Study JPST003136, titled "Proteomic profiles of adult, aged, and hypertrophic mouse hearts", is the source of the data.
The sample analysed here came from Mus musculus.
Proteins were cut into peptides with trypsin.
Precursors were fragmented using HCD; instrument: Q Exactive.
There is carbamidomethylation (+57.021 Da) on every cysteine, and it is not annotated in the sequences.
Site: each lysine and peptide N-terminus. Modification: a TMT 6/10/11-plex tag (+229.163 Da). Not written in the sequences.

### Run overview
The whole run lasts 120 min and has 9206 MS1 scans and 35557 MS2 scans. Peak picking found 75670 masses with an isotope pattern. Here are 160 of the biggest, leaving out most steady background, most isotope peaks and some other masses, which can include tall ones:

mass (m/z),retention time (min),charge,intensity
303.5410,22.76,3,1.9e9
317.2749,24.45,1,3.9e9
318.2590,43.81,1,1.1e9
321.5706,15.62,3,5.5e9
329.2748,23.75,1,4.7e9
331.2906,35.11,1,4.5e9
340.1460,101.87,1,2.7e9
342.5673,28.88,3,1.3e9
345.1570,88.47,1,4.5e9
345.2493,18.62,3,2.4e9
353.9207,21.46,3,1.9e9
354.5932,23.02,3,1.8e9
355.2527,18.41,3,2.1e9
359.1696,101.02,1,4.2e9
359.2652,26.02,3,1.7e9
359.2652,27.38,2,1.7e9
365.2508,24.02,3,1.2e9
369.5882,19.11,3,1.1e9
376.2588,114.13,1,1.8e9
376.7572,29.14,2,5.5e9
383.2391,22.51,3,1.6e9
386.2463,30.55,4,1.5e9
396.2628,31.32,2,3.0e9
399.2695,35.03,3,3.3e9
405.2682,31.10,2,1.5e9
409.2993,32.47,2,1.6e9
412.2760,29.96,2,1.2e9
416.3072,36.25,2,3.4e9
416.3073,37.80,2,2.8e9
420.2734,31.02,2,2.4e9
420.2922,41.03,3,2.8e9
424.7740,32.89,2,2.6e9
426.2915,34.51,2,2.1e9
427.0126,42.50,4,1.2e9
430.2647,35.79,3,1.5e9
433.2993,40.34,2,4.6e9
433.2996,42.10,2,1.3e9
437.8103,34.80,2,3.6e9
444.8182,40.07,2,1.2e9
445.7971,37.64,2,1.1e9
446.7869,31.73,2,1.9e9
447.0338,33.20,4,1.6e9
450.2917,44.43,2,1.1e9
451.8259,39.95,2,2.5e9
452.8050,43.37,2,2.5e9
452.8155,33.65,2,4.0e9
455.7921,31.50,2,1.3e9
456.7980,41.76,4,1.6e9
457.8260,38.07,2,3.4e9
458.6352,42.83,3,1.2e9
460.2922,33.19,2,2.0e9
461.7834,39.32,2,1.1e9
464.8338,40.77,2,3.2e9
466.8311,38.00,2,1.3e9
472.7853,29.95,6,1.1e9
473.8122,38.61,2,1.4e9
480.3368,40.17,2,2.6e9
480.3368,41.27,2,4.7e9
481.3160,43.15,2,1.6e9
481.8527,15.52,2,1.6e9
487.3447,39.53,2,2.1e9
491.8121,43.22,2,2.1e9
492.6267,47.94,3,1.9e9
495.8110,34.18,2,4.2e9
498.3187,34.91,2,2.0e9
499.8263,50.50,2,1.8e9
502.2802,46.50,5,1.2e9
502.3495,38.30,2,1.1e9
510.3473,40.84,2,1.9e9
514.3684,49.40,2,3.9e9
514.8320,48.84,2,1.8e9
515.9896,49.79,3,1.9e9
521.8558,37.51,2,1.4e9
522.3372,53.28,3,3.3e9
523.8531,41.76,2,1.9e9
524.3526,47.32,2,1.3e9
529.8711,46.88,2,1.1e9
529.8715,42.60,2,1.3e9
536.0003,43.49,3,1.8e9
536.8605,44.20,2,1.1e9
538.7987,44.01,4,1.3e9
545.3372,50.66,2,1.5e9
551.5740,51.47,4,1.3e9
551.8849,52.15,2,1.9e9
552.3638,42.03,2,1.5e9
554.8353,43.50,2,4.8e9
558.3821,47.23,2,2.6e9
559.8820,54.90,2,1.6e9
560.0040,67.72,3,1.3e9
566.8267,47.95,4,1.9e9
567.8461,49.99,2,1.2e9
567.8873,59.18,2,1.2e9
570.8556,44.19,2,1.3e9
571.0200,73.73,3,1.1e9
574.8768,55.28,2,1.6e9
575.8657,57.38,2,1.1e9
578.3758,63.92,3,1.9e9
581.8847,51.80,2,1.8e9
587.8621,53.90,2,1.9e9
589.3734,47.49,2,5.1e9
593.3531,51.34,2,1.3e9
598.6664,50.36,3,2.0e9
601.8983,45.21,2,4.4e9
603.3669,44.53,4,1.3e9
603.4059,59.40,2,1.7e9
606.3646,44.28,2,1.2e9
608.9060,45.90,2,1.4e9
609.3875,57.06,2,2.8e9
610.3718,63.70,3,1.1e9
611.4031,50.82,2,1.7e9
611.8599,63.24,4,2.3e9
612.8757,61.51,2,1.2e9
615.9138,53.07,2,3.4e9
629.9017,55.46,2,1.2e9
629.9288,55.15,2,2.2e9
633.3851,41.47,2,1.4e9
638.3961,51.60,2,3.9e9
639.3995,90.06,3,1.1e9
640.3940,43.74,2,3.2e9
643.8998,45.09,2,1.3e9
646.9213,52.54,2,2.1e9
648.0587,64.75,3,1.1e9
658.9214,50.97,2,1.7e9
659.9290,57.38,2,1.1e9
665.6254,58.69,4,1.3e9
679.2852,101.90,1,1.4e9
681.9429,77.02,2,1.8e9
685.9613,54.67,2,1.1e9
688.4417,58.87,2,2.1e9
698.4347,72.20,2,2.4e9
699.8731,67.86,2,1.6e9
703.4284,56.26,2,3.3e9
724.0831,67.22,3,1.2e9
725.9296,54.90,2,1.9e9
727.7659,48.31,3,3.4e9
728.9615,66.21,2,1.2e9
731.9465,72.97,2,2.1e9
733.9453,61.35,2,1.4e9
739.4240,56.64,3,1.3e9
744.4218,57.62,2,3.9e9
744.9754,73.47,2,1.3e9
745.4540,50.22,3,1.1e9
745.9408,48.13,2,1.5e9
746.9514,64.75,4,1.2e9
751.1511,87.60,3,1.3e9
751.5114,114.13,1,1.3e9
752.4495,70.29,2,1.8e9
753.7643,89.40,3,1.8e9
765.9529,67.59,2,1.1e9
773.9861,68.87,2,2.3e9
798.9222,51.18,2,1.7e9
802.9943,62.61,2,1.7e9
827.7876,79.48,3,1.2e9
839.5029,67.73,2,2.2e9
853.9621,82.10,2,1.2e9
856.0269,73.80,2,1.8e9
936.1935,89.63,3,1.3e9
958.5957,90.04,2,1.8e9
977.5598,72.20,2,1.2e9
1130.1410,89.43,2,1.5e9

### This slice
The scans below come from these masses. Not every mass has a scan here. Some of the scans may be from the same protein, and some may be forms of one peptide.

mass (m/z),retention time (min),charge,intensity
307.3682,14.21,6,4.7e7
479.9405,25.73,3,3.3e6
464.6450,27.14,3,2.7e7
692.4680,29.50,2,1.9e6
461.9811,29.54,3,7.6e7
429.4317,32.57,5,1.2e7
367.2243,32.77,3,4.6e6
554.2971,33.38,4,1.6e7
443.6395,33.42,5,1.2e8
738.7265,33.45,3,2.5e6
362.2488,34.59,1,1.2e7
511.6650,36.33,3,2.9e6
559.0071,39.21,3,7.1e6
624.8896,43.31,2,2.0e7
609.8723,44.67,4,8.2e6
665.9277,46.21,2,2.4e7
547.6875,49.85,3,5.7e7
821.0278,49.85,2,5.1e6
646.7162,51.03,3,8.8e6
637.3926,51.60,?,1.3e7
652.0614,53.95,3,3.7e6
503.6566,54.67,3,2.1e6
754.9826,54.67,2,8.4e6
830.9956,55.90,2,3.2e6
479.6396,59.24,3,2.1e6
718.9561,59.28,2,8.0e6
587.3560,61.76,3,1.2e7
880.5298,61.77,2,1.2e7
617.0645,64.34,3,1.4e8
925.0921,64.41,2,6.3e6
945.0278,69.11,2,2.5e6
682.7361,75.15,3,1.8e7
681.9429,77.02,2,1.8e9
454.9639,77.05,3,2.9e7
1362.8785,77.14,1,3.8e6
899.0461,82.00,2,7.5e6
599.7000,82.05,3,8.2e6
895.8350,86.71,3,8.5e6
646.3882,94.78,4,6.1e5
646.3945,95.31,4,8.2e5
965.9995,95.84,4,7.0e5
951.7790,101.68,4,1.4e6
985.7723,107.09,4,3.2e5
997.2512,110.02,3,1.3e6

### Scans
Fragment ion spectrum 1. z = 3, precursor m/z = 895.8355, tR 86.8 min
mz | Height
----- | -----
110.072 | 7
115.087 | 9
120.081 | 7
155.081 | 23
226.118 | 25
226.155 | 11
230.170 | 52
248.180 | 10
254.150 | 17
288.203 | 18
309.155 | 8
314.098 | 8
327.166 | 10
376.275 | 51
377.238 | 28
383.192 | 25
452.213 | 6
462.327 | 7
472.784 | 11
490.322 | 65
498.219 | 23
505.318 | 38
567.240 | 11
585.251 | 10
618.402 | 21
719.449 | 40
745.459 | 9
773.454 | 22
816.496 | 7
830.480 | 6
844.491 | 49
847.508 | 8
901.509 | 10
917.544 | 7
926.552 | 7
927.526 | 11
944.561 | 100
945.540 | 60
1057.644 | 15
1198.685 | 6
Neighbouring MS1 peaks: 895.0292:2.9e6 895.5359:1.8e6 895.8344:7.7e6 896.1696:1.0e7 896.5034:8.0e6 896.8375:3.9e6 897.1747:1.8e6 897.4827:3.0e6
Top hit: FLPWATPGVEDSVLPQTLEK 99%
From: Striated muscle-specific serine/threonine-protein kinase (Speg, Q62407)
Explained peaks: 120.081 is imm. F; 155.081 is int. PG; 226.118 is int. PQ; 230.170 is whole tag; 254.150 is int. PGV; 309.155 is int. PQT-H2O; 327.166 is int. PQT; 376.275 is y1; 377.238 is b1; 383.192 is int. PGVE; 462.327 is a2; 472.784 is y6^2; 490.322 is b2; 498.219 is int. PGVED; 505.318 is y2; 585.251 is int. PGVEDS; 618.402 is y3; 719.449 is y4; 745.459 is a4; 773.454 is b4; 816.496 is a5; 830.480 is y5-NH3; 844.491 is b5; 847.508 is y5; 917.544 is a6; 926.552 is y6-H2O; 927.526 is b6-H2O; 944.561 is y6; 945.540 is b6; 1057.644 is y7; 1198.685 is b9

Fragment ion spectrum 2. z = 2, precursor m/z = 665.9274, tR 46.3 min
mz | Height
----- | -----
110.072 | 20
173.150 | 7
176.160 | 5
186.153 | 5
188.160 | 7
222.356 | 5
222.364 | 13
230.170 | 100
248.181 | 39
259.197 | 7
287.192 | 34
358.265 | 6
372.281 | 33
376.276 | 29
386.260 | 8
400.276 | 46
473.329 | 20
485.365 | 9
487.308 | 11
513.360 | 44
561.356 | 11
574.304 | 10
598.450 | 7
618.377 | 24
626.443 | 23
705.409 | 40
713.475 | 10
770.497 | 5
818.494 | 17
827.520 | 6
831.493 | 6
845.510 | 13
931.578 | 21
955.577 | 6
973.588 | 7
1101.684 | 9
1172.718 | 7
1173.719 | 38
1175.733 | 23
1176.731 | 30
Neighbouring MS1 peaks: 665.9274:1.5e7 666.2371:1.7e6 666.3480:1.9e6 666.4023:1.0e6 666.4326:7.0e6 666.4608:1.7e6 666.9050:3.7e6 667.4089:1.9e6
Top hit: GILLSGGQK 99%
From: ATP-binding cassette sub-family B member 10, mitochondrial (Abcb10, Q9JI39)
Explained peaks: 230.170 is whole tag; 259.197 is a1; 287.192 is b1; 358.265 is y1-H2O; 372.281 is a2; 376.276 is y1; 400.276 is b2; 485.365 is a3; 487.308 is y2-NH3; 513.360 is b3; 561.356 is y3; 598.450 is a4; 618.377 is y4; 626.443 is b4; 705.409 is y5; 713.475 is b5; 770.497 is b6; 818.494 is y6; 827.520 is b7; 931.578 is y7; 955.577 is b8

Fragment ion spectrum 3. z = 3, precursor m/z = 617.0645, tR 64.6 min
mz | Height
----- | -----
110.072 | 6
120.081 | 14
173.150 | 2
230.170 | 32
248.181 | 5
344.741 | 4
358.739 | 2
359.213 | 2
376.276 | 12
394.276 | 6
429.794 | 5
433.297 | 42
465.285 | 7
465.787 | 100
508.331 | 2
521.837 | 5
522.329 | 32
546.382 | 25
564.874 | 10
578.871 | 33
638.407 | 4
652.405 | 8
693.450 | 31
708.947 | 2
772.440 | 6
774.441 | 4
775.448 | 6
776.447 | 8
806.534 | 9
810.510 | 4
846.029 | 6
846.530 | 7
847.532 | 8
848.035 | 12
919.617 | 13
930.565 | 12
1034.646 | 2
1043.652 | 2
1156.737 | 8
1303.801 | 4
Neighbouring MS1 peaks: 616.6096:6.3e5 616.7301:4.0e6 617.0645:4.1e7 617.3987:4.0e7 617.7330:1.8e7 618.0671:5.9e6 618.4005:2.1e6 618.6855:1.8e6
Top hit: EKVDLLFLGK 99%
From: Electron transfer flavoprotein subunit beta (Etfb, Q9DCW4)
Explained peaks: 120.081 is imm. F; 230.170 is whole tag; 358.739 is b2^2; 359.213 is b1; 376.276 is y1; 433.297 is y2; 465.787 is b4^2; 522.329 is b5^2; 546.382 is y3; 578.871 is b6^2; 652.405 is b7^2; 693.450 is y4; 708.947 is b8^2; 806.534 is y5; 919.617 is y6; 930.565 is b4; 1034.646 is y7; 1043.652 is b5; 1156.737 is b6; 1303.801 is b7

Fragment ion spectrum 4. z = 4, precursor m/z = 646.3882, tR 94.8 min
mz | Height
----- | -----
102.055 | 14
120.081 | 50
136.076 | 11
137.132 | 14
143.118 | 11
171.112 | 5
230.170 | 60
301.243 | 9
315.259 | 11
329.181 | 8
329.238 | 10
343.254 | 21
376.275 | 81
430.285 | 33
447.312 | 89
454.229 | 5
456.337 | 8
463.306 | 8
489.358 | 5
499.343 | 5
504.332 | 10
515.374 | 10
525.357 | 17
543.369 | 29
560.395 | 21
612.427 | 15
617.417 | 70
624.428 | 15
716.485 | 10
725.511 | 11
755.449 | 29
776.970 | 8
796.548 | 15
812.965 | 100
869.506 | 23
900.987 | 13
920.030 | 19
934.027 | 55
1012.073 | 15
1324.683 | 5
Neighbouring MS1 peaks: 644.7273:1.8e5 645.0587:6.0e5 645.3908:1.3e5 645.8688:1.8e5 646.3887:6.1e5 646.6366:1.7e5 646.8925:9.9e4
Top hit: LSIPDFLRPLQDLEVGLAK 99%
From: Striated muscle-specific serine/threonine-protein kinase (Speg, Q62407)
Explained peaks: 102.055 is imm. E; 120.081 is imm. F; 143.118 is int. GL-CO; 171.112 is int. GL; 230.170 is whole tag; 315.259 is a1; 343.254 is b1; 376.275 is y1; 430.285 is b2; 447.312 is y2; 454.229 is int. PLQD; 515.374 is a3; 525.357 is b3-H2O; 543.369 is b3; 560.395 is y3; 617.417 is y4; 716.485 is y5; 755.449 is b5; 812.965 is b12^2; 869.506 is b13^2; 934.027 is b14^2; 1012.073 is b16^2

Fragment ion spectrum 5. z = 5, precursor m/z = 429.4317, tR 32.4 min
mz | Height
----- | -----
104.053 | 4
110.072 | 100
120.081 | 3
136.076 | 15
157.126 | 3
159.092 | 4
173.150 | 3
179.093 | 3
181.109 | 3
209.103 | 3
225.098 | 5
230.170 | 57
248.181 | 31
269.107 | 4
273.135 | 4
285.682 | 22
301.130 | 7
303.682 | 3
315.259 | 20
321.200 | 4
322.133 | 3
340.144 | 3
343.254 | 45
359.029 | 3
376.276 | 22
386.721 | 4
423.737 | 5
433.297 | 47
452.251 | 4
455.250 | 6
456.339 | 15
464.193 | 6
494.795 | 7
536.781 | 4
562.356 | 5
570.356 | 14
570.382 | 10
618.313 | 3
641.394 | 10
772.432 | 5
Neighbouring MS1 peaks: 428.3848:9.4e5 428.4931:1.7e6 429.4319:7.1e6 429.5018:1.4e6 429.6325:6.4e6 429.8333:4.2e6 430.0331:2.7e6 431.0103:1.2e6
Top hit: LLNNSHYYHMAHGK 99%
From: Dihydrolipoyl dehydrogenase, mitochondrial (Dld, O08749)
Explained peaks: 104.053 is imm. M; 110.072 is imm. H; 136.076 is imm. Y; 181.109 is int. AH-CO; 209.103 is int. AH; 225.098 is int. SH; 230.170 is whole tag; 269.107 is int. HM; 273.135 is int. HY-CO; 285.682 is y3^2; 301.130 is int. HY; 315.259 is a1; 321.200 is y4^2; 340.144 is int. HMA; 343.254 is b1; 376.276 is y1; 386.721 is y5^2; 433.297 is y2; 455.250 is y6^2; 456.339 is b2; 464.193 is int. HYY; 536.781 is y7^2; 570.356 is y3; 570.382 is b3; 618.313 is y8^2; 641.394 is y4; 772.432 is y5

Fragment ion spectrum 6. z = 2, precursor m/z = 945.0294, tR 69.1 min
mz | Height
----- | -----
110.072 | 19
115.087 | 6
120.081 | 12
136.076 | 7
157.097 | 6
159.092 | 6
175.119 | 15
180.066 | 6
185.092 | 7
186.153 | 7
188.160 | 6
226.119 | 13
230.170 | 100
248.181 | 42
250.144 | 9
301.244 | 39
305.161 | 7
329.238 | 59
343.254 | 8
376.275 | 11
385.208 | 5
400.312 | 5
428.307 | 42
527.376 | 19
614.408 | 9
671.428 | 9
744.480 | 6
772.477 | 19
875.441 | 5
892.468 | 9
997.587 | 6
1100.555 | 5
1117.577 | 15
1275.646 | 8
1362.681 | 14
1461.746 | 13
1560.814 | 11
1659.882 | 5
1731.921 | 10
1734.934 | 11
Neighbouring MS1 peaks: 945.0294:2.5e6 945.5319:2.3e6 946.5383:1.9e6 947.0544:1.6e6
Top hit: VVVSGTPQPSLSWFR 99%
From: Striated muscle-specific serine/threonine-protein kinase (Speg, Q62407)
Explained peaks: 120.081 is imm. F; 157.097 is int. PS-CO; 159.092 is imm. W; 175.119 is y1; 185.092 is int. PS; 226.119 is int. PQ; 230.170 is whole tag; 301.244 is a1; 305.161 is y2-NH3; 329.238 is b1; 385.208 is int. PSLS; 400.312 is a2; 428.307 is b2; 527.376 is b3; 614.408 is b4; 671.428 is b5; 744.480 is a6; 772.477 is b6; 875.441 is y7-NH3; 892.468 is y7; 997.587 is b8; 1100.555 is y9-NH3; 1117.577 is y9; 1275.646 is y11; 1362.681 is y12; 1461.746 is y13; 1560.814 is y14

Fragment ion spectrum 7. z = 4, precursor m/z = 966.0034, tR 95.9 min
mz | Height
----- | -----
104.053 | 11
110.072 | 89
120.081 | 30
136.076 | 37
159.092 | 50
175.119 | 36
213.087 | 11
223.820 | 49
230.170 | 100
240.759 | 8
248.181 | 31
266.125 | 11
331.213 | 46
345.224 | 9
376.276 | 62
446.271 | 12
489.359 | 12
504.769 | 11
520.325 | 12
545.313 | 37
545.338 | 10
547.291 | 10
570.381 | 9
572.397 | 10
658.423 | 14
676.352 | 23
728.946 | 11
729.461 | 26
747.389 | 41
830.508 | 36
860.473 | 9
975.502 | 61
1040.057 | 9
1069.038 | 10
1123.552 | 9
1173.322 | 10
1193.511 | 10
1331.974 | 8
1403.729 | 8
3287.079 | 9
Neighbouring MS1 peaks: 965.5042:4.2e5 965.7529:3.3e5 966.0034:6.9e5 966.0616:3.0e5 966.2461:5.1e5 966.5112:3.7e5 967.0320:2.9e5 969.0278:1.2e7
Top hit: SLDMAIDPDSLTYTVQHQVLGSDQWTALVTGLR picked at isotope +1 85% or something else 15%
From: Striated muscle-specific serine/threonine-protein kinase (Speg, Q62407)
Explained peaks: 104.053 is imm. M; 110.072 is imm. H; 136.076 is imm. Y; 159.092 is imm. W; 175.119 is y1; 213.087 is int. DP; 230.170 is whole tag; 266.125 is int. QH; 345.224 is y3; 446.271 is y4; 545.313 is b3; 545.338 is y5; 658.423 is y6; 676.352 is b4; 729.461 is y7; 747.389 is b5; 830.508 is y8; 860.473 is b6; 975.502 is b7; 1403.729 is y13

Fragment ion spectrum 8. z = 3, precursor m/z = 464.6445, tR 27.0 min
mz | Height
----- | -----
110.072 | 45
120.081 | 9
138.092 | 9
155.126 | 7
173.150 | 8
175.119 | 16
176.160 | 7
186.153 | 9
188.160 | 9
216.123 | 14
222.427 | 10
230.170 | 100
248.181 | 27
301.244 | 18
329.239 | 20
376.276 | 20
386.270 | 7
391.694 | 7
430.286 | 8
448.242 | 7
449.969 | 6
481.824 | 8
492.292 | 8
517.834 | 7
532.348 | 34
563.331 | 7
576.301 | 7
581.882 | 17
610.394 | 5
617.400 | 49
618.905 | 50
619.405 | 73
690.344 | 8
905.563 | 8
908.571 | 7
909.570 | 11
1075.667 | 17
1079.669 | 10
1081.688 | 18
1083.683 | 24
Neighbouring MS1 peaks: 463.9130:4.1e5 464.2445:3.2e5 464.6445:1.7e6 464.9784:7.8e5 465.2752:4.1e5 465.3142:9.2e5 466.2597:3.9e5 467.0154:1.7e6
Top hit: VTGATKK 90%
From: Dihydrolipoyl dehydrogenase, mitochondrial (Dld, O08749)
Explained peaks: 230.170 is whole tag; 301.244 is a1; 329.239 is b1; 376.276 is y1; 430.286 is b2; 481.824 is y5^2; 532.348 is y6^2
Likely interfering peptide: SMQNHAAVFR, 3+, precursor 463.91. Ions: 175.119 is y1; 448.242 is b2; 492.292 is y4; 563.331 is y5; 576.301 is b3; 690.344 is b4

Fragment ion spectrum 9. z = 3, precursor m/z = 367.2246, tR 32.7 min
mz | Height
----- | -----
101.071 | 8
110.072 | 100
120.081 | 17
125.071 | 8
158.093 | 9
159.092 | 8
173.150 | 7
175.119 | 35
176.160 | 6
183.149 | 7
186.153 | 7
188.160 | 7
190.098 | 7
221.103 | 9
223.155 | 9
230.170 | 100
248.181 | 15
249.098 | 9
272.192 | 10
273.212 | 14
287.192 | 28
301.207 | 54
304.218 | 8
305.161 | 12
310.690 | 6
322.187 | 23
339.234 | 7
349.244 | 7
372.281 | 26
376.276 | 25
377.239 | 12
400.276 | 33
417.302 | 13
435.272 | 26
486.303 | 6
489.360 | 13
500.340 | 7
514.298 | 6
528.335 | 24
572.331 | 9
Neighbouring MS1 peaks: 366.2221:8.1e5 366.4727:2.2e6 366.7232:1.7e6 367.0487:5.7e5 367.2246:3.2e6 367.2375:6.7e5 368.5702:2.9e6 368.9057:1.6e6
Top hit: GIQHIFR 99%
From: Striated muscle-specific serine/threonine-protein kinase (Speg, Q62407)
Explained peaks: 101.071 is imm. Q; 110.072 is imm. H; 120.081 is imm. F; 158.093 is y1-NH3; 175.119 is y1; 230.170 is whole tag; 287.192 is b1; 305.161 is y2-NH3; 322.187 is y2; 372.281 is a2; 400.276 is b2; 435.272 is y3; 500.340 is a3; 528.335 is b3; 572.331 is y4

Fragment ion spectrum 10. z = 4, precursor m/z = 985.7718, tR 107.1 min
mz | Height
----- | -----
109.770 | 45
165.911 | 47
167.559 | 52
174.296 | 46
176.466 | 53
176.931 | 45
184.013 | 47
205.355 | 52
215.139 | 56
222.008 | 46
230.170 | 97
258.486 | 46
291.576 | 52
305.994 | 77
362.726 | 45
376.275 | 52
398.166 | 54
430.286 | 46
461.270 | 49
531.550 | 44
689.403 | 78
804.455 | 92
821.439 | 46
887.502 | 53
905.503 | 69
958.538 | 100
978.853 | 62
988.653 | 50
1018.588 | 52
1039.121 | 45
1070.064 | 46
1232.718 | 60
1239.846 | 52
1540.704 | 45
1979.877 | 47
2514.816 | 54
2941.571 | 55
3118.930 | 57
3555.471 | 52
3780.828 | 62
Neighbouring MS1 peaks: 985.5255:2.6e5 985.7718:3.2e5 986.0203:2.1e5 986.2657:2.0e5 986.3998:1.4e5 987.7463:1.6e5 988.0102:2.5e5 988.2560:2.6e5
Top hit: SLASTPTAPSNPAAPDNAAQEELMITLITGLASLTSR picked at isotope +1 50% or something else 50%
From: Mitofusin-1 (Mfn1, Q811U4), if the peptide is right
Explained peaks: 230.170 is whole tag; 398.166 is int. APDN; 430.286 is b2; 689.403 is b5; 804.455 is y8; 887.502 is b7; 905.503 is y9; 958.538 is b8; 1018.588 is y10; 1232.718 is y12

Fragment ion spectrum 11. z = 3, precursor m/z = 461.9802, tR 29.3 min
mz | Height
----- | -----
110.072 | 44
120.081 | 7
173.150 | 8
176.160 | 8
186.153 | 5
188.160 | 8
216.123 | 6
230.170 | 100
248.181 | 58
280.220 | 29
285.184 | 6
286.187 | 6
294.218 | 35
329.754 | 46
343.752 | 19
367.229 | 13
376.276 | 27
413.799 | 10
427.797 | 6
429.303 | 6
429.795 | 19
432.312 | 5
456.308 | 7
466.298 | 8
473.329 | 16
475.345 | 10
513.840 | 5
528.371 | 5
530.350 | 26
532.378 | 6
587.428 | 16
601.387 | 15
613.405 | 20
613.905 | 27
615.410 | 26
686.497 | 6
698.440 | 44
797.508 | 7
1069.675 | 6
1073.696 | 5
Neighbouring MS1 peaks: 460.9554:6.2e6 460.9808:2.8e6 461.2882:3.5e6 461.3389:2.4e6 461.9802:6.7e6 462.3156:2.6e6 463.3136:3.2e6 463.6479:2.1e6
Top hit: KVPAGPK 99%
From: Large ribosomal subunit protein uL30 (Rpl7, P14148)
Explained peaks: 230.170 is whole tag; 294.218 is b1^2; 343.752 is b2^2; 376.276 is y1; 427.797 is b4^2; 456.308 is b5^2; 473.329 is y2; 530.350 is y3; 587.428 is b1; 601.387 is y4; 686.497 is b2; 698.440 is y5; 797.508 is y6

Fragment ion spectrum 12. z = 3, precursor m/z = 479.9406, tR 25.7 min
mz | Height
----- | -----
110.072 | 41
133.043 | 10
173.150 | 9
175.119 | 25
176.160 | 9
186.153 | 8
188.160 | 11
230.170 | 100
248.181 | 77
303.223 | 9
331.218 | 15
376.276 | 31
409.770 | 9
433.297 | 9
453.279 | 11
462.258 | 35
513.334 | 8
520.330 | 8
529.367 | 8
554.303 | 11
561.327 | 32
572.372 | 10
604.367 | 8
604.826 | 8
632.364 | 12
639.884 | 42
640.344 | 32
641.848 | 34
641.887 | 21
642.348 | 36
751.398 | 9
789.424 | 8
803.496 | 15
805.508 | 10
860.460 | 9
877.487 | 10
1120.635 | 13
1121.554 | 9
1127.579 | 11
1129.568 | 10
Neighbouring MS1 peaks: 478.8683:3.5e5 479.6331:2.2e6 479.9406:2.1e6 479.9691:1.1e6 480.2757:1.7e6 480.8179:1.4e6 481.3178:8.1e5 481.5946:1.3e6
Top hit: TMVAGCGKR 99%
From: CD151 antigen (Cd151, O35566)
Explained peaks: 133.043 is imm. C(cam); 175.119 is y1; 230.170 is whole tag; 303.223 is a1; 331.218 is b1; 462.258 is b2; 554.303 is y8^2; 561.327 is b3; 572.372 is y3-NH3; 604.367 is a4; 632.364 is b4; 789.424 is y5-NH3; 860.460 is y6-NH3; 877.487 is y6

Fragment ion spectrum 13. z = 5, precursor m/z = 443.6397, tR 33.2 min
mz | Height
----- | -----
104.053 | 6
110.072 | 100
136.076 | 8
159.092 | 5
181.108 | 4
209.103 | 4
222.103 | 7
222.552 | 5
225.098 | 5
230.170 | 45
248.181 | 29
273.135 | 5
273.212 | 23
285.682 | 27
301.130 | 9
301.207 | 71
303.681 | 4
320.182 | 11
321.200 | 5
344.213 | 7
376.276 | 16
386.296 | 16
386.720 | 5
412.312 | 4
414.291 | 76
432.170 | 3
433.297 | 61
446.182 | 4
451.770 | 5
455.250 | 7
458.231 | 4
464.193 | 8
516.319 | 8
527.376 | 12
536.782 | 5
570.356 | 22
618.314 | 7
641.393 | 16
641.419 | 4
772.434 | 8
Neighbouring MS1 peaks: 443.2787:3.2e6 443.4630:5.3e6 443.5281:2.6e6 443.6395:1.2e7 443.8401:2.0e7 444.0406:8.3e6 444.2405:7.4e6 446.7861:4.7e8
Compared with scan 5, this peptide measures about 71.04 Da heavier. Recurring here: scan 5's y3^2, y4, y4^2, y5, y5^2, y6^2, y7^2 and y8^2. Moved by the same mass: scan 5's b1 to 414.291 (b2 here), b2 to 527.376 (b3 here), b3 to 641.419 (b4 here).
Top hit: ALLNNSHYYHMAHGK 99%
From: Dihydrolipoyl dehydrogenase, mitochondrial (Dld, O08749)
Explained peaks: 104.053 is imm. M; 110.072 is imm. H; 136.076 is imm. Y; 181.108 is int. AH-CO; 209.103 is int. AH; 225.098 is int. SH; 230.170 is whole tag; 273.135 is int. HY-CO; 273.212 is a1; 285.682 is y3^2; 301.130 is int. HY; 301.207 is b1; 321.200 is y4^2; 376.276 is y1; 386.296 is a2; 386.720 is y5^2; 414.291 is b2; 432.170 is int. YHM; 433.297 is y2; 455.250 is y6^2; 458.231 is y9^3; 464.193 is int. HYY; 527.376 is b3; 536.782 is y7^2; 570.356 is y3; 618.314 is y8^2; 641.393 is y4; 641.419 is b4; 772.434 is y5

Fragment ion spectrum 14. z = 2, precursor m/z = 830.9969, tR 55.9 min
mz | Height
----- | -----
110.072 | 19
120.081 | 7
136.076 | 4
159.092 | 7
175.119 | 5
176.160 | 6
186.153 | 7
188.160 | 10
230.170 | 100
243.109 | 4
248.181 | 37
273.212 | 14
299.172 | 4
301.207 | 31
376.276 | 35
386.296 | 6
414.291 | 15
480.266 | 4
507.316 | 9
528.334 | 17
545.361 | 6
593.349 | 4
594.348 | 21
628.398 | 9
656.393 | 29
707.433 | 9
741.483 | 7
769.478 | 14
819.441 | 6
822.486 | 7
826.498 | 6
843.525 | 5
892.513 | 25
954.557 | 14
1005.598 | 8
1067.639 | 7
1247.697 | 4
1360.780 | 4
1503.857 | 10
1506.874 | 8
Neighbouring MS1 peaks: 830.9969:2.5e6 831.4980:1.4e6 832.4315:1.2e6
Top hit: ALNQIGQISMK 99%
From: Ribosome-recycling factor, mitochondrial (Mrrf, Q9D6S7)
Explained peaks: 230.170 is whole tag; 243.109 is int. NQ; 273.212 is a1; 299.172 is int. QIG; 301.207 is b1; 376.276 is y1; 386.296 is a2; 414.291 is b2; 507.316 is y2; 528.334 is b3; 594.348 is y3; 628.398 is a4; 656.393 is b4; 707.433 is y4; 741.483 is a5; 769.478 is b5; 822.486 is precursor-NH3^2; 826.498 is b6; 892.513 is y6; 954.557 is b7; 1005.598 is y7; 1067.639 is b8; 1247.697 is y9; 1360.780 is y10

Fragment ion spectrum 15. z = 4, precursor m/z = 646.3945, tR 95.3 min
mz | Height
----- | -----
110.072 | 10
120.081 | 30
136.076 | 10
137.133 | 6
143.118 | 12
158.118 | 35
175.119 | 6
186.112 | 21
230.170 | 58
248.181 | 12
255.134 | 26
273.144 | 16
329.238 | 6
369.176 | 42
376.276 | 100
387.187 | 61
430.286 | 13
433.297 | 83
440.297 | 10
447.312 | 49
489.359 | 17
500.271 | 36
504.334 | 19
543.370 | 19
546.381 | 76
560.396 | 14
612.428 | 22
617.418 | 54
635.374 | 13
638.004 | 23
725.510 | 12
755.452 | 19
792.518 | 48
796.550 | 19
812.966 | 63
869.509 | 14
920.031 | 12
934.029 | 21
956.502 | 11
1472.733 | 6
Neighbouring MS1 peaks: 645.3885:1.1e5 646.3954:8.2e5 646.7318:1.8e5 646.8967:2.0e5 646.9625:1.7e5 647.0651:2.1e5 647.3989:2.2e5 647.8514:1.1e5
Same precursor as scan 4. The peaks in common include scan 4's b5, b12^2, b13^2, b14^2, y1, y2, y3 and y4.
Top hit: LSIPDFLRPLQDLEVGLAK 90%
From: Striated muscle-specific serine/threonine-protein kinase (Speg, Q62407)
Explained peaks: 120.081 is imm. F; 230.170 is whole tag; 376.276 is y1; 430.286 is b2; 447.312 is y2; 543.370 is b3; 560.396 is y3; 617.418 is y4; 755.452 is b5; 812.966 is b12^2; 869.509 is b13^2; 934.029 is b14^2

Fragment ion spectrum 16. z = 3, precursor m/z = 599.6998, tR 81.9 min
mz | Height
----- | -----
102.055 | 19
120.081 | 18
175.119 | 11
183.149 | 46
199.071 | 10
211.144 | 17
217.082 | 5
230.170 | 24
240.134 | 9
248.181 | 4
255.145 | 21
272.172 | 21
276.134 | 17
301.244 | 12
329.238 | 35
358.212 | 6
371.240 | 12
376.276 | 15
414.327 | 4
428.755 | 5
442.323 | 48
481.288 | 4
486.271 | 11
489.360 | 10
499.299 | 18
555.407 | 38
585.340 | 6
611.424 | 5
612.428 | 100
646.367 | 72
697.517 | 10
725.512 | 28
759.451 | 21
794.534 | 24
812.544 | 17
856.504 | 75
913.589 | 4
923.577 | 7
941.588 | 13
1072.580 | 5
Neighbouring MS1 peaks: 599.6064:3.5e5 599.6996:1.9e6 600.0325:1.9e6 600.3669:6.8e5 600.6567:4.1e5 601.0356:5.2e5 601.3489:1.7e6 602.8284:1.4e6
Top hit: VLLGLSEPIFQVPR 99%
From: Mitofusin-1 (Mfn1, Q811U4)
Explained peaks: 102.055 is imm. E; 120.081 is imm. F; 175.119 is y1; 183.149 is int. PI-CO; 199.071 is int. SE-H2O; 211.144 is int. PI; 217.082 is int. SE; 230.170 is whole tag; 255.145 is y2-NH3; 272.172 is y2; 276.134 is int. FQ; 301.244 is a1; 329.238 is b1; 358.212 is int. PIF; 371.240 is y3; 414.327 is a2; 428.755 is y7^2; 442.323 is b2; 481.288 is y4-H2O; 486.271 is int. PIFQ; 499.299 is y4; 555.407 is b3; 585.340 is int. PIFQV; 612.428 is b4; 646.367 is y5; 697.517 is a5; 725.512 is b5; 759.451 is y6; 794.534 is b6-H2O; 812.544 is b6; 856.504 is y7; 913.589 is a7; 923.577 is b7-H2O; 941.588 is b7; 1072.580 is y9

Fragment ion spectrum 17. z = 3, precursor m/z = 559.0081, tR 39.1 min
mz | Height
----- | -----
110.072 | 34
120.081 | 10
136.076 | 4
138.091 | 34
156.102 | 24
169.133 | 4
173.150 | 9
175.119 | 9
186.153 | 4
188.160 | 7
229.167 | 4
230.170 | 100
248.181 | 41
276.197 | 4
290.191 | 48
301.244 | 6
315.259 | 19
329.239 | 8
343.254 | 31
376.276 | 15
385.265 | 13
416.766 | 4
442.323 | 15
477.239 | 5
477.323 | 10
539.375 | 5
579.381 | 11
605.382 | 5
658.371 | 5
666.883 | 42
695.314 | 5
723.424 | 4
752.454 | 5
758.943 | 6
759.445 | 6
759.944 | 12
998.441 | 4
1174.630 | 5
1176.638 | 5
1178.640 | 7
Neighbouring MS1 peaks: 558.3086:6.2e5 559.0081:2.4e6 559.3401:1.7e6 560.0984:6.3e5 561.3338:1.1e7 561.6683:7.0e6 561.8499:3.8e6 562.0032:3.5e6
Top hit: IPVNNRFQTK 99%
From: Dihydrolipoyl dehydrogenase, mitochondrial (Dld, O08749)
Explained peaks: 120.081 is imm. F; 230.170 is whole tag; 315.259 is a1; 343.254 is b1; 376.276 is y1; 477.323 is y2; 539.375 is b3; 605.382 is y3; 658.371 is y9-NH3^2; 666.883 is y9^2; 752.454 is y4

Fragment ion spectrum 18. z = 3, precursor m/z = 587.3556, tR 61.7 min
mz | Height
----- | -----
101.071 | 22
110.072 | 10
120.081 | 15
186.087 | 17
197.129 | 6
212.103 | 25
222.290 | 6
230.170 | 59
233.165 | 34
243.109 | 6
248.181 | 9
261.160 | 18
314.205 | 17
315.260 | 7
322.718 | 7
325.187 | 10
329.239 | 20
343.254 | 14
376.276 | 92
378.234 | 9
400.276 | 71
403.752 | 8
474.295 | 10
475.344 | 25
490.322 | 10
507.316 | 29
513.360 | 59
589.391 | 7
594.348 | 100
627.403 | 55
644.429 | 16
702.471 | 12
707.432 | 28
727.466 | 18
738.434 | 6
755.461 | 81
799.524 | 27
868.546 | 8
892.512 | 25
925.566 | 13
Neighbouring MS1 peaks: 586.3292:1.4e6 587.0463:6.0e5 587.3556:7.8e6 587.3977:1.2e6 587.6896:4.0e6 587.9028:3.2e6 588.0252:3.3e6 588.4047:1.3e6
Compared with scan 14, this peptide measures about 99.07 Da heavier. Shared peaks include scan 14's y1, y2, y3, y4 and y6. Shifted by that mass: scan 14's b1 to 400.276 (b2 here), b2 to 513.360 (b3 here), b3 to 627.403 (b4 here), b4 to 755.461 (b5 here), b5 to 868.546 (b6 here).
Top hit: VALNQIGQISMK 99%
From: Ribosome-recycling factor, mitochondrial (Mrrf, Q9D6S7)
Explained peaks: 101.071 is imm. Q; 186.087 is int. GQ; 230.170 is whole tag; 243.109 is int. NQ; 329.239 is b1; 376.276 is y1; 400.276 is b2; 507.316 is y2; 513.360 is b3; 594.348 is y3; 627.403 is b4; 707.432 is y4; 727.466 is a5; 738.434 is b5-NH3; 755.461 is b5; 868.546 is b6; 892.512 is y6; 925.566 is b7

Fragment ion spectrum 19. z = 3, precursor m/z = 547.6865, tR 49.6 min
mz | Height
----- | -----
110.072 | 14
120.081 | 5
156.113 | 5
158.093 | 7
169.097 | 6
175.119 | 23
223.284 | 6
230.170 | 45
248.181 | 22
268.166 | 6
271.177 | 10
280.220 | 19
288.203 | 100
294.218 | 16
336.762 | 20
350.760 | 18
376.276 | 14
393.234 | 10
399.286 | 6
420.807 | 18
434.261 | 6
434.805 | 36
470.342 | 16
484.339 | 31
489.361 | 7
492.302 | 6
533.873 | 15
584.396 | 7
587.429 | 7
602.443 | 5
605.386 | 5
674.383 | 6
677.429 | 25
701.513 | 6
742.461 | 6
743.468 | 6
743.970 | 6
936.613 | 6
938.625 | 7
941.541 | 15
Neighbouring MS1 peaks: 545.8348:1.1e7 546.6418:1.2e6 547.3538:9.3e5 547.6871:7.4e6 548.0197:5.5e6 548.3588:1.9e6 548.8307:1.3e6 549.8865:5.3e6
Top hit: KLPAVVTADLR 99%
From: Electron transfer flavoprotein subunit beta (Etfb, Q9DCW4)
Explained peaks: 158.093 is y1-NH3; 169.097 is int. PA; 175.119 is y1; 230.170 is whole tag; 268.166 is int. PAV; 271.177 is y2-NH3; 288.203 is y2; 294.218 is b1^2; 350.760 is b2^2; 399.286 is b3^2; 434.805 is b4^2; 484.339 is b5^2; 533.873 is b6^2; 584.396 is b7^2; 587.429 is b1; 674.383 is y6; 677.429 is b9^2; 941.541 is y9

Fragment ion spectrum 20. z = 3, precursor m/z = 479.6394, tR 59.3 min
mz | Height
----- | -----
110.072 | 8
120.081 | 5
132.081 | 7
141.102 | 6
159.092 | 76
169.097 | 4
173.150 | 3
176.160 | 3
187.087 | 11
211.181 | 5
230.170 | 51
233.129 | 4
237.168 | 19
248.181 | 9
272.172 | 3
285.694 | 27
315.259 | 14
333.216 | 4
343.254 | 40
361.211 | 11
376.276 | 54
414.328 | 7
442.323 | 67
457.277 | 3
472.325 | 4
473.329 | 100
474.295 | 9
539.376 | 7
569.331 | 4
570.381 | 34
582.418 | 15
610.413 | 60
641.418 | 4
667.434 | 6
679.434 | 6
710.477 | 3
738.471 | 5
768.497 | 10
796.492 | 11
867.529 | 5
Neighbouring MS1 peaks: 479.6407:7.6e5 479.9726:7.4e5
Top hit: IVPAWAPPK 99%
From: Large ribosomal subunit protein mL45 (Mrpl45, Q9D0Q7)
Explained peaks: 141.102 is int. PA-CO; 159.092 is imm. W; 169.097 is int. PA; 230.170 is whole tag; 237.168 is y2^2; 285.694 is y3^2; 315.259 is a1; 343.254 is b1; 376.276 is y1; 414.328 is a2; 442.323 is b2; 473.329 is y2; 539.376 is b3; 570.381 is y3; 582.418 is a4; 610.413 is b4; 641.418 is y4; 768.497 is a5; 796.492 is b5; 867.529 is b6

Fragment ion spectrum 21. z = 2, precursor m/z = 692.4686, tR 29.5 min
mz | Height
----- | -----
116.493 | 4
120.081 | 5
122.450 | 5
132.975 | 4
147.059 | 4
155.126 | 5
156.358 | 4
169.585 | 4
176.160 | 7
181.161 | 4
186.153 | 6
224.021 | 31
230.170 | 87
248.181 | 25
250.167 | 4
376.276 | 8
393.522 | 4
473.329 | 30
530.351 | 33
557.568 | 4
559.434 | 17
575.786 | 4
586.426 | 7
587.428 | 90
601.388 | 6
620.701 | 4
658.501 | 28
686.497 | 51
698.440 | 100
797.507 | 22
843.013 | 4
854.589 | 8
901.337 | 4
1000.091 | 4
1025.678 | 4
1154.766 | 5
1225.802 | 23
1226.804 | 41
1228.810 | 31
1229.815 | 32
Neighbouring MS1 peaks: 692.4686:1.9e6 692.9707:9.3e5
Same neutral mass as scan 11, in a different charge state and at about the same time. Recurring here: scan 11's b1, b2, y1, y2, y3, y4, y5 and y6.
Top hit: KVPAGPK 99%
From: Large ribosomal subunit protein uL30 (Rpl7, P14148)
Explained peaks: 230.170 is whole tag; 376.276 is y1; 473.329 is y2; 530.351 is y3; 559.434 is a1; 587.428 is b1; 601.388 is y4; 658.501 is a2; 686.497 is b2; 698.440 is y5; 797.507 is y6; 854.589 is b4

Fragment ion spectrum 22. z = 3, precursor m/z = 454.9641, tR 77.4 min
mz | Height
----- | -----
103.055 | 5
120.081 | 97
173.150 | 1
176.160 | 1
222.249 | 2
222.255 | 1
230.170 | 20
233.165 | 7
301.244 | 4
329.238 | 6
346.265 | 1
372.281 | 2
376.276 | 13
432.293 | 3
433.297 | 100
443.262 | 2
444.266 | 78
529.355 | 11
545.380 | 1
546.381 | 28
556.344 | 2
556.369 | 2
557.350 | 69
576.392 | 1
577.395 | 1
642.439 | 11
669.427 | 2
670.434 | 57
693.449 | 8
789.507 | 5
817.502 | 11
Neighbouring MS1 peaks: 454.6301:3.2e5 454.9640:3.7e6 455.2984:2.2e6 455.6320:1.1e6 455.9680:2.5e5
Compared with scan 3, the neutral mass is about 486.30 Da lighter. Shared peaks include scan 3's y1, y2, y3 and y4. Moved by the same mass: scan 3's b4 to 444.266 (b2 here), b5 to 557.350 (b3 here), b6 to 670.434 (b4 here), b7 to 817.502 (b5 here).
Top hit: VDLLFLGK 99%
From: Electron transfer flavoprotein subunit beta (Etfb, Q9DCW4)
Explained peaks: 120.081 is imm. F; 230.170 is whole tag; 301.244 is a1; 329.238 is b1; 376.276 is y1; 433.297 is y2; 444.266 is b2; 529.355 is a3; 546.381 is y3; 557.350 is b3; 642.439 is a4; 670.434 is b4; 693.449 is y4; 789.507 is y5-NH3; 817.502 is b5

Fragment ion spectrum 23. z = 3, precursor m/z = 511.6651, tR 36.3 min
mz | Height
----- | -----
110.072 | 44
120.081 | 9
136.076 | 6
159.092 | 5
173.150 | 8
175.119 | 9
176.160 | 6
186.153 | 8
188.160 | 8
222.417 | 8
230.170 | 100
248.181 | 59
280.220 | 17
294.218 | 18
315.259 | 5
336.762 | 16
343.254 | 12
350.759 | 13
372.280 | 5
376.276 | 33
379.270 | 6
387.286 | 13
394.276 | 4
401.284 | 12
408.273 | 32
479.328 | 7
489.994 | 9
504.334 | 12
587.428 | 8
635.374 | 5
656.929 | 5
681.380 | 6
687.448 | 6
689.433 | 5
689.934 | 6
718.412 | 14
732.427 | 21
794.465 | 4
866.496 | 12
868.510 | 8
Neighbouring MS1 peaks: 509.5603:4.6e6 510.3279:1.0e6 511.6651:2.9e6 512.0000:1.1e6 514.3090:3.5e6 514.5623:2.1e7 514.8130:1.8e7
Top hit: KLTPMQK 99%
From: SLAIN motif-containing protein 2 (Slain2, Q8CI08)
Explained peaks: 230.170 is whole tag; 294.218 is b1^2; 350.759 is b2^2; 376.276 is y1; 401.284 is b3^2; 504.334 is y2; 587.428 is b1; 635.374 is y3; 732.427 is y4

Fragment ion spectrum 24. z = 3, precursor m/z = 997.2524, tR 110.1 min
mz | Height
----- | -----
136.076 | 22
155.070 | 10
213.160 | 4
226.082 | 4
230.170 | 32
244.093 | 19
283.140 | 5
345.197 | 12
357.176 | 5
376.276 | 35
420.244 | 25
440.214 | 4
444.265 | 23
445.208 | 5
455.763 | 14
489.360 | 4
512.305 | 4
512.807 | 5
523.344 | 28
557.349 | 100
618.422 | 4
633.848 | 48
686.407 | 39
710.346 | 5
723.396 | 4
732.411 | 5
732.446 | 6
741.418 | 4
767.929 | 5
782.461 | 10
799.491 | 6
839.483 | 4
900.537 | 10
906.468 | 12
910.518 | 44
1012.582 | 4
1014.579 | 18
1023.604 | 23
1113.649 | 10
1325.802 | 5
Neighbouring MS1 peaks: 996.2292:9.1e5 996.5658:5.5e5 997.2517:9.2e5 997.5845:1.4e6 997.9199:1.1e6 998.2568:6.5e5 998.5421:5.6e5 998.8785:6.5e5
Top hit: DVIPQGAINELTALVLVNTIYFK 99%
From: Antithrombin-III (Serpinc1, P32261)
Explained peaks: 136.076 is imm. Y; 213.160 is int. VI; 226.082 is int. NE-H2O; 230.170 is whole tag; 244.093 is int. NE; 283.140 is int. PQG; 345.197 is b1; 357.176 is int. INE; 376.276 is y1; 444.265 is b2; 523.344 is y2; 557.349 is b3; 686.407 is y3; 782.461 is b5; 799.491 is y4; 839.483 is b6; 900.537 is y5; 910.518 is b7; 1014.579 is y6; 1023.604 is b8; 1113.649 is y7; 1325.802 is y9

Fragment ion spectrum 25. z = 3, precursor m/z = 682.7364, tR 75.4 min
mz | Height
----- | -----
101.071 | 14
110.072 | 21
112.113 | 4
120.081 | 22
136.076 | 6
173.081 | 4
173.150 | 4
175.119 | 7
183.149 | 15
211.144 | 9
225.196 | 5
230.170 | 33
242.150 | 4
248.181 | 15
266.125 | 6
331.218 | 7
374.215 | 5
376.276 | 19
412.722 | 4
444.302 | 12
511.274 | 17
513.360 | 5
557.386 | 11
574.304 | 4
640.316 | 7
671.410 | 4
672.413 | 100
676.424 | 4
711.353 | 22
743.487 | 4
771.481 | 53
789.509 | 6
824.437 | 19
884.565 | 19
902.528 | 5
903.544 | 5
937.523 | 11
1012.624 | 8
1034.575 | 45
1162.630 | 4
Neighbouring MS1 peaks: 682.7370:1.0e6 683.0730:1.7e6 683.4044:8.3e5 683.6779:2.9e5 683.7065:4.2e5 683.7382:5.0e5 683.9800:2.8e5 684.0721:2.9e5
Top hit: TLIDVLQPLIAEHQAR 99%
From: Tryptophan--tRNA ligase, cytoplasmic (Wars1, P32921)
Explained peaks: 101.071 is imm. Q; 110.072 is imm. H; 175.119 is y1; 183.149 is int. PL-CO; 211.144 is int. PL; 230.170 is whole tag; 242.150 is int. LQ; 266.125 is int. HQ; 331.218 is b1; 374.215 is y3; 412.722 is y7^2; 444.302 is b2; 511.274 is y4; 557.386 is b3; 640.316 is y5; 672.413 is b4; 711.353 is y6; 743.487 is a5; 771.481 is b5; 824.437 is y7; 884.565 is b6; 937.523 is y8; 1012.624 is b7; 1034.575 is y9; 1162.630 is y10

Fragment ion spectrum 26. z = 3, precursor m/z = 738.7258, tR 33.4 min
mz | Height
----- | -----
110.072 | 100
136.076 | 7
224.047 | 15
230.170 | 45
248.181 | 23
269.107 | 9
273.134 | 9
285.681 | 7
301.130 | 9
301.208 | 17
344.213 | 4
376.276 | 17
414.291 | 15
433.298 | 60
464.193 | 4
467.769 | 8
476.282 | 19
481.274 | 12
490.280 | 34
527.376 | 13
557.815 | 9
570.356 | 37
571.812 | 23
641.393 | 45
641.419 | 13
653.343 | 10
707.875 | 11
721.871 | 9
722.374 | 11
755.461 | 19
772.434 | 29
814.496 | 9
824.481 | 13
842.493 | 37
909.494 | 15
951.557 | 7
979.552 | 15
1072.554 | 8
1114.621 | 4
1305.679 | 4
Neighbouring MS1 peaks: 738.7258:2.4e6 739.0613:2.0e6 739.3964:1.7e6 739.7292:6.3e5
The same neutral mass as scan 13, in a different charge state and at about the same time. The peaks in common include scan 13's b3, b4, y1, y2, y3, y3^2, y4 and y5.
Top hit: ALLNNSHYYHMAHGK 99%
From: Dihydrolipoyl dehydrogenase, mitochondrial (Dld, O08749)
Explained peaks: 110.072 is imm. H; 136.076 is imm. Y; 230.170 is whole tag; 269.107 is int. HM; 273.134 is int. HY-CO; 285.681 is y3^2; 301.130 is int. HY; 301.208 is b1; 376.276 is y1; 414.291 is b2; 433.298 is y2; 464.193 is int. HYY; 481.274 is b7-H2O^2; 490.280 is b7^2; 527.376 is b3; 570.356 is y3; 571.812 is b8^2; 641.393 is y4; 641.419 is b4; 653.343 is b9^2; 721.871 is b10^2; 722.374 is b10^2 isotope; 755.461 is b5; 772.434 is y5; 814.496 is a6; 824.481 is b6-H2O; 842.493 is b6; 909.494 is y6; 951.557 is a7; 979.552 is b7; 1072.554 is y7; 1305.679 is b9

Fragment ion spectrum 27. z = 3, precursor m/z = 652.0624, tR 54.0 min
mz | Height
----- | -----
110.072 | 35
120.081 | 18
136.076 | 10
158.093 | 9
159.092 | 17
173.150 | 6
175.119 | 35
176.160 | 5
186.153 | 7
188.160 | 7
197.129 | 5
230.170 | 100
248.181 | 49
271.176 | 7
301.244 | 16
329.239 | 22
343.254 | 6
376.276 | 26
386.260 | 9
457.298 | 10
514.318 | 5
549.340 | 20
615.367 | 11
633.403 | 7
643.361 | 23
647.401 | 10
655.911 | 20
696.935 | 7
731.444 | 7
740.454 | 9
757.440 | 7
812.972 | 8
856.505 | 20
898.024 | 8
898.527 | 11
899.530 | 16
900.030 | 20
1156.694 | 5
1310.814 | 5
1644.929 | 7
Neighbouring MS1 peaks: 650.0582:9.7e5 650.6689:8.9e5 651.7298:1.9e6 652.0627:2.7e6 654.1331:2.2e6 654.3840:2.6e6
Top hit: VQGEPKPVVSWLR picked at isotope +1 99%
From: Striated muscle-specific serine/threonine-protein kinase (Speg, Q62407)
Explained peaks: 158.093 is y1-NH3; 159.092 is imm. W; 175.119 is y1; 230.170 is whole tag; 271.176 is y2-NH3; 301.244 is a1; 329.239 is b1; 457.298 is b2; 514.318 is b3; 549.340 is b6^2; 615.367 is a4; 643.361 is b4; 647.401 is b8^2; 655.911 is y9^2; 696.935 is b9^2; 731.444 is b10-H2O^2; 740.454 is b10^2; 812.972 is y12^2; 856.505 is y7; 1310.814 is y9

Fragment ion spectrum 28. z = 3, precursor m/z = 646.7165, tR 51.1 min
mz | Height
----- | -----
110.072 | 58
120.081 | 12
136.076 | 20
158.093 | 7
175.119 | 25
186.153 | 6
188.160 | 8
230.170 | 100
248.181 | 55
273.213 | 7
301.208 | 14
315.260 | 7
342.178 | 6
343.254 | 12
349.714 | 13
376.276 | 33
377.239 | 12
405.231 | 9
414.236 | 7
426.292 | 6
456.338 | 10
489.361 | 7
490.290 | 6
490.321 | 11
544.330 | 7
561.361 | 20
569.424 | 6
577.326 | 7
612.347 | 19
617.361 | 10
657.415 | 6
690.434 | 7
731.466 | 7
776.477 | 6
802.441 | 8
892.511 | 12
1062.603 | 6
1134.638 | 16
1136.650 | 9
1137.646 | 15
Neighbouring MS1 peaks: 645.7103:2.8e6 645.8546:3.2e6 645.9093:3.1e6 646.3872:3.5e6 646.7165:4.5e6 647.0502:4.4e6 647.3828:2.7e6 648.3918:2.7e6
Top hit: LLISEGNTLRPGVPSR 90%
From: Immunoglobulin kappa variable 17-121 (Igkv17-121, A0A0G2JFA8)
Explained peaks: 158.093 is y1-NH3; 175.119 is y1; 230.170 is whole tag; 315.260 is a1; 342.178 is y3-NH3; 343.254 is b1; 456.338 is b2; 569.424 is b3; 577.326 is y11^2; 612.347 is y6

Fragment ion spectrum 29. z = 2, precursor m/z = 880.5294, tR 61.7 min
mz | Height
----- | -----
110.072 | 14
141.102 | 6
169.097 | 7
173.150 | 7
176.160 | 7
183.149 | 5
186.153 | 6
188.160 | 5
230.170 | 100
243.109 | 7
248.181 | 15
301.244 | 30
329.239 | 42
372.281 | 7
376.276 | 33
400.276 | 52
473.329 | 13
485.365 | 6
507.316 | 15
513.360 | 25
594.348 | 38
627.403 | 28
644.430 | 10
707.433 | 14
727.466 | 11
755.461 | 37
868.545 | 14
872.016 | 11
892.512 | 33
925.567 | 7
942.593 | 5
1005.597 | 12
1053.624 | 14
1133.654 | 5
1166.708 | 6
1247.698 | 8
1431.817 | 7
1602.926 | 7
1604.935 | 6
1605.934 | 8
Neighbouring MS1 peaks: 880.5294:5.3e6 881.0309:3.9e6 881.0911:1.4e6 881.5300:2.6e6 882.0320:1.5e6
The same neutral mass as scan 18, in a different charge state and at about the same time. Recurring here: that scan's b5, b6, b7, y1, y2, y3, y4 and y6.
Top hit: VALNQIGQISMK 99%
From: Ribosome-recycling factor, mitochondrial (Mrrf, Q9D6S7)
Explained peaks: 230.170 is whole tag; 243.109 is int. NQ; 301.244 is a1; 329.239 is b1; 372.281 is a2; 376.276 is y1; 400.276 is b2; 485.365 is a3; 507.316 is y2; 513.360 is b3; 594.348 is y3; 627.403 is b4; 707.433 is y4; 727.466 is a5; 755.461 is b5; 868.545 is b6; 872.016 is precursor-NH3^2; 892.512 is y6; 925.567 is b7; 1005.597 is y7; 1053.624 is b8; 1133.654 is y8; 1166.708 is b9; 1247.698 is y9; 1431.817 is y11

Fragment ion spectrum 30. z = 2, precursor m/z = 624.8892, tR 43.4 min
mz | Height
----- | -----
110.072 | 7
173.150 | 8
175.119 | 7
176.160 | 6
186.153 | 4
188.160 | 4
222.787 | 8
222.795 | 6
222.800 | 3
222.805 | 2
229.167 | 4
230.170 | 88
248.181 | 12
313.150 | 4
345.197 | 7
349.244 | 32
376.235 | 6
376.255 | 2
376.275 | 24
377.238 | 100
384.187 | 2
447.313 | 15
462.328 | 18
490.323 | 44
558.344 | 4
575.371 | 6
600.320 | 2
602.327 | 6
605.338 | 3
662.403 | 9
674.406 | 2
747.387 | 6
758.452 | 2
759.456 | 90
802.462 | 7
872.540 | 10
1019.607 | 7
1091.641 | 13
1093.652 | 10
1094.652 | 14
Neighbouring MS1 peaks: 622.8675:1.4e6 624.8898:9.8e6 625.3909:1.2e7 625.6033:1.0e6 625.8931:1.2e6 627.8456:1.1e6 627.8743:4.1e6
Top hit: FIPSQAK 99%
From: Striated muscle-specific serine/threonine-protein kinase (Speg, Q62407)
Explained peaks: 230.170 is whole tag; 313.150 is int. PSQ; 349.244 is a1; 376.275 is y1; 377.238 is b1; 384.187 is int. PSQA; 447.313 is y2; 462.328 is a2; 490.323 is b2; 558.344 is y3-NH3; 575.371 is y3; 662.403 is y4; 674.406 is b4; 759.456 is y5; 802.462 is b5; 872.540 is y6

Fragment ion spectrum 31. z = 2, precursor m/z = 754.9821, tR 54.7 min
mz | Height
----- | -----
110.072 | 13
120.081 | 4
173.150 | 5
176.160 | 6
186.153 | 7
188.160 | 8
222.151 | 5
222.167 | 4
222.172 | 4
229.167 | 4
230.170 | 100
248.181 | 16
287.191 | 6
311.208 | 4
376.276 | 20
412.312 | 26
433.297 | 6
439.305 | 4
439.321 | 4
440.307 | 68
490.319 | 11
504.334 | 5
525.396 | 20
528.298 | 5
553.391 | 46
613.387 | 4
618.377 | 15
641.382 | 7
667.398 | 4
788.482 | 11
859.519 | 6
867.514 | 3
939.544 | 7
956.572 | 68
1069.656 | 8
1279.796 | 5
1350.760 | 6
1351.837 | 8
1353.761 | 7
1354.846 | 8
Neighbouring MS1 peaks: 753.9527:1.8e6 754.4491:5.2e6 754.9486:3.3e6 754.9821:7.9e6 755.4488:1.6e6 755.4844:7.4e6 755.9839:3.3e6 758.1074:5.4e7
Top hit: PLLPAGIQNK 99%
From: Mitofusin-1 (Mfn1, Q811U4)
Explained peaks: 230.170 is whole tag; 376.276 is y1; 412.312 is a2; 440.307 is b2; 490.319 is y2; 525.396 is a3; 553.391 is b3; 618.377 is y3; 788.482 is y5; 859.519 is y6; 939.544 is y7-NH3; 956.572 is y7; 1069.656 is y8

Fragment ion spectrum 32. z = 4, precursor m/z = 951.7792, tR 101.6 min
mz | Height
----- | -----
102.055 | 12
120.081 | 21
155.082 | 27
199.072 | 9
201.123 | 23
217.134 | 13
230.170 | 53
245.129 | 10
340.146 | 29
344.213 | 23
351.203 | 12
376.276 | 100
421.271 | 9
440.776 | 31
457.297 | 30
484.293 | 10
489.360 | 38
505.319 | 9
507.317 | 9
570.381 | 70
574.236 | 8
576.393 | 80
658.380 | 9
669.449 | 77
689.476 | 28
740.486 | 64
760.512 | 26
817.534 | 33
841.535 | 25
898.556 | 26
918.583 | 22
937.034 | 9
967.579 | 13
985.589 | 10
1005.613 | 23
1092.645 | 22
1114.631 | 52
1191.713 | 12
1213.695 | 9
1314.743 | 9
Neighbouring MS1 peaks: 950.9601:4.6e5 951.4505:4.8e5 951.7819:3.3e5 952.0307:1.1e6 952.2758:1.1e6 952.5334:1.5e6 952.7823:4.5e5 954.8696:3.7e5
Top hit: NILVATGSEVTPFPGITIDEDTIVSSTGALSLK 99%
From: Dihydrolipoyl dehydrogenase, mitochondrial (Dld, O08749)
Explained peaks: 102.055 is imm. E; 120.081 is imm. F; 155.082 is int. PG; 201.123 is int. VT; 217.134 is int. PF-CO; 230.170 is whole tag; 245.129 is int. PF; 344.213 is b1; 376.276 is y1; 457.297 is b2; 489.360 is y2; 570.381 is b3; 576.393 is y3; 669.449 is b4; 689.476 is y4; 740.486 is b5; 760.512 is y5; 817.534 is y6; 841.535 is b6; 898.556 is b7; 918.583 is y7; 967.579 is b8-H2O; 985.589 is b8; 1005.613 is y8; 1092.645 is y9; 1114.631 is b9; 1191.713 is y10; 1213.695 is b10; 1314.743 is b11

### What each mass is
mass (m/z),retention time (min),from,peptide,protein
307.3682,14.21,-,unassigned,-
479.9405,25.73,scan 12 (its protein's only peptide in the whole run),TMVAGCGKR,Cd151 (rests on one peptide)
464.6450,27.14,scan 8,VTGATKK,Dld
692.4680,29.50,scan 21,KVPAGPK,Rpl7
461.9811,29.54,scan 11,KVPAGPK,Rpl7
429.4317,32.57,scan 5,LLNNSHYYHMAHGK,Dld
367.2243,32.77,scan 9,GIQHIFR,Speg
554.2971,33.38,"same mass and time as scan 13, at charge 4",ALLNNSHYYHMAHGK,Dld
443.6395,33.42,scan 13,ALLNNSHYYHMAHGK,Dld
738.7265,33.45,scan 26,ALLNNSHYYHMAHGK,Dld
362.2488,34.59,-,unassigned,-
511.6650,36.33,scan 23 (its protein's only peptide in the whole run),KLTPMQK,Slain2 (rests on one peptide)
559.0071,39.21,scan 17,IPVNNRFQTK,Dld
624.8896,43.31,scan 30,FIPSQAK,Speg
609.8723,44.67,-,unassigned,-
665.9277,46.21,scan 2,GILLSGGQK,Abcb10
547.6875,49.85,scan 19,KLPAVVTADLR,Etfb
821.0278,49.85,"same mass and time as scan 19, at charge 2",KLPAVVTADLR,Etfb
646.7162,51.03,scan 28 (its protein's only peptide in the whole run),LLISEGNTLRPGVPSR,Igkv17-121 (rests on one peptide)
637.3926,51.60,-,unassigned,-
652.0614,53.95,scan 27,VQGEPKPVVSWLR picked at isotope +1,Speg
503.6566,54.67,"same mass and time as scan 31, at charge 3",PLLPAGIQNK,Mfn1
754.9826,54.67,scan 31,PLLPAGIQNK,Mfn1
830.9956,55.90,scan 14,ALNQIGQISMK,Mrrf
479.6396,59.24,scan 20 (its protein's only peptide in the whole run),IVPAWAPPK,Mrpl45 (rests on one peptide)
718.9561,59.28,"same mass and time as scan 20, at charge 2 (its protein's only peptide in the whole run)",IVPAWAPPK,Mrpl45 (rests on one peptide)
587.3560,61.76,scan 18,VALNQIGQISMK,Mrrf
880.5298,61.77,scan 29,VALNQIGQISMK,Mrrf
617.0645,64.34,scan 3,EKVDLLFLGK,Etfb
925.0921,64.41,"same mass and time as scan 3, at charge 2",EKVDLLFLGK,Etfb
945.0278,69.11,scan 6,VVVSGTPQPSLSWFR,Speg
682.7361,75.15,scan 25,TLIDVLQPLIAEHQAR,Wars1
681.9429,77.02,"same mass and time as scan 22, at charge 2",VDLLFLGK,Etfb
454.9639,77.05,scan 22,VDLLFLGK,Etfb
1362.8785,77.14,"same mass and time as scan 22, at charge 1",VDLLFLGK,Etfb
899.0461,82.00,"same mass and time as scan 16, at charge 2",VLLGLSEPIFQVPR,Mfn1
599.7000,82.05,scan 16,VLLGLSEPIFQVPR,Mfn1
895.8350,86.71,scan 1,FLPWATPGVEDSVLPQTLEK,Speg
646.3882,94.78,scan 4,LSIPDFLRPLQDLEVGLAK,Speg
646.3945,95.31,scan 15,LSIPDFLRPLQDLEVGLAK,Speg
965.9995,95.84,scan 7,SLDMAIDPDSLTYTVQHQVLGSDQWTALVTGLR picked at isotope +1,Speg
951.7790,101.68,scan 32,NILVATGSEVTPFPGITIDEDTIVSSTGALSLK,Dld
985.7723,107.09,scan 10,SLASTPTAPSNPAAPDNAAQEELMITLITGLASLTSR picked at isotope +1 (uncertain),"Mfn1, if the peptide is right"
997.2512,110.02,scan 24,DVIPQGAINELTALVLVNTIYFK,Serpinc1

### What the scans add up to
- Scans 1, 4, 6, 7, 9, 15, 27 and 30: 7 peptides of Striated muscle-specific serine/threonine-protein kinase (Speg, Q62407). These scans cover residues 66-80, 645-664, 897-909, 1190-1208, 1313-1345, 1357-1363 and 1636-1642 of its 3262 residues.
- Scans 3, 19 and 22: 3 peptides of Electron transfer flavoprotein subunit beta (Etfb, Q9DCW4). These scans cover residues 115-124 and 176-186 of its 255 residues.
- Scans 5, 8, 13, 17, 26 and 32: 5 peptides of Dihydrolipoyl dehydrogenase, mitochondrial (Dld, O08749). These scans cover residues 90-104, 178-210, 278-284 and 337-346 of its 509 residues.
- Scans 14, 18 and 29: 2 peptides of Ribosome-recycling factor, mitochondrial (Mrrf, Q9D6S7). These scans cover residues 128-139 of its 262 residues.
- Scans 16 and 31: 2 peptides of Mitofusin-1 (Mfn1, Q811U4). These scans cover residues 482-491 and 544-557 of its 741 residues. Scan 10 may belong here too.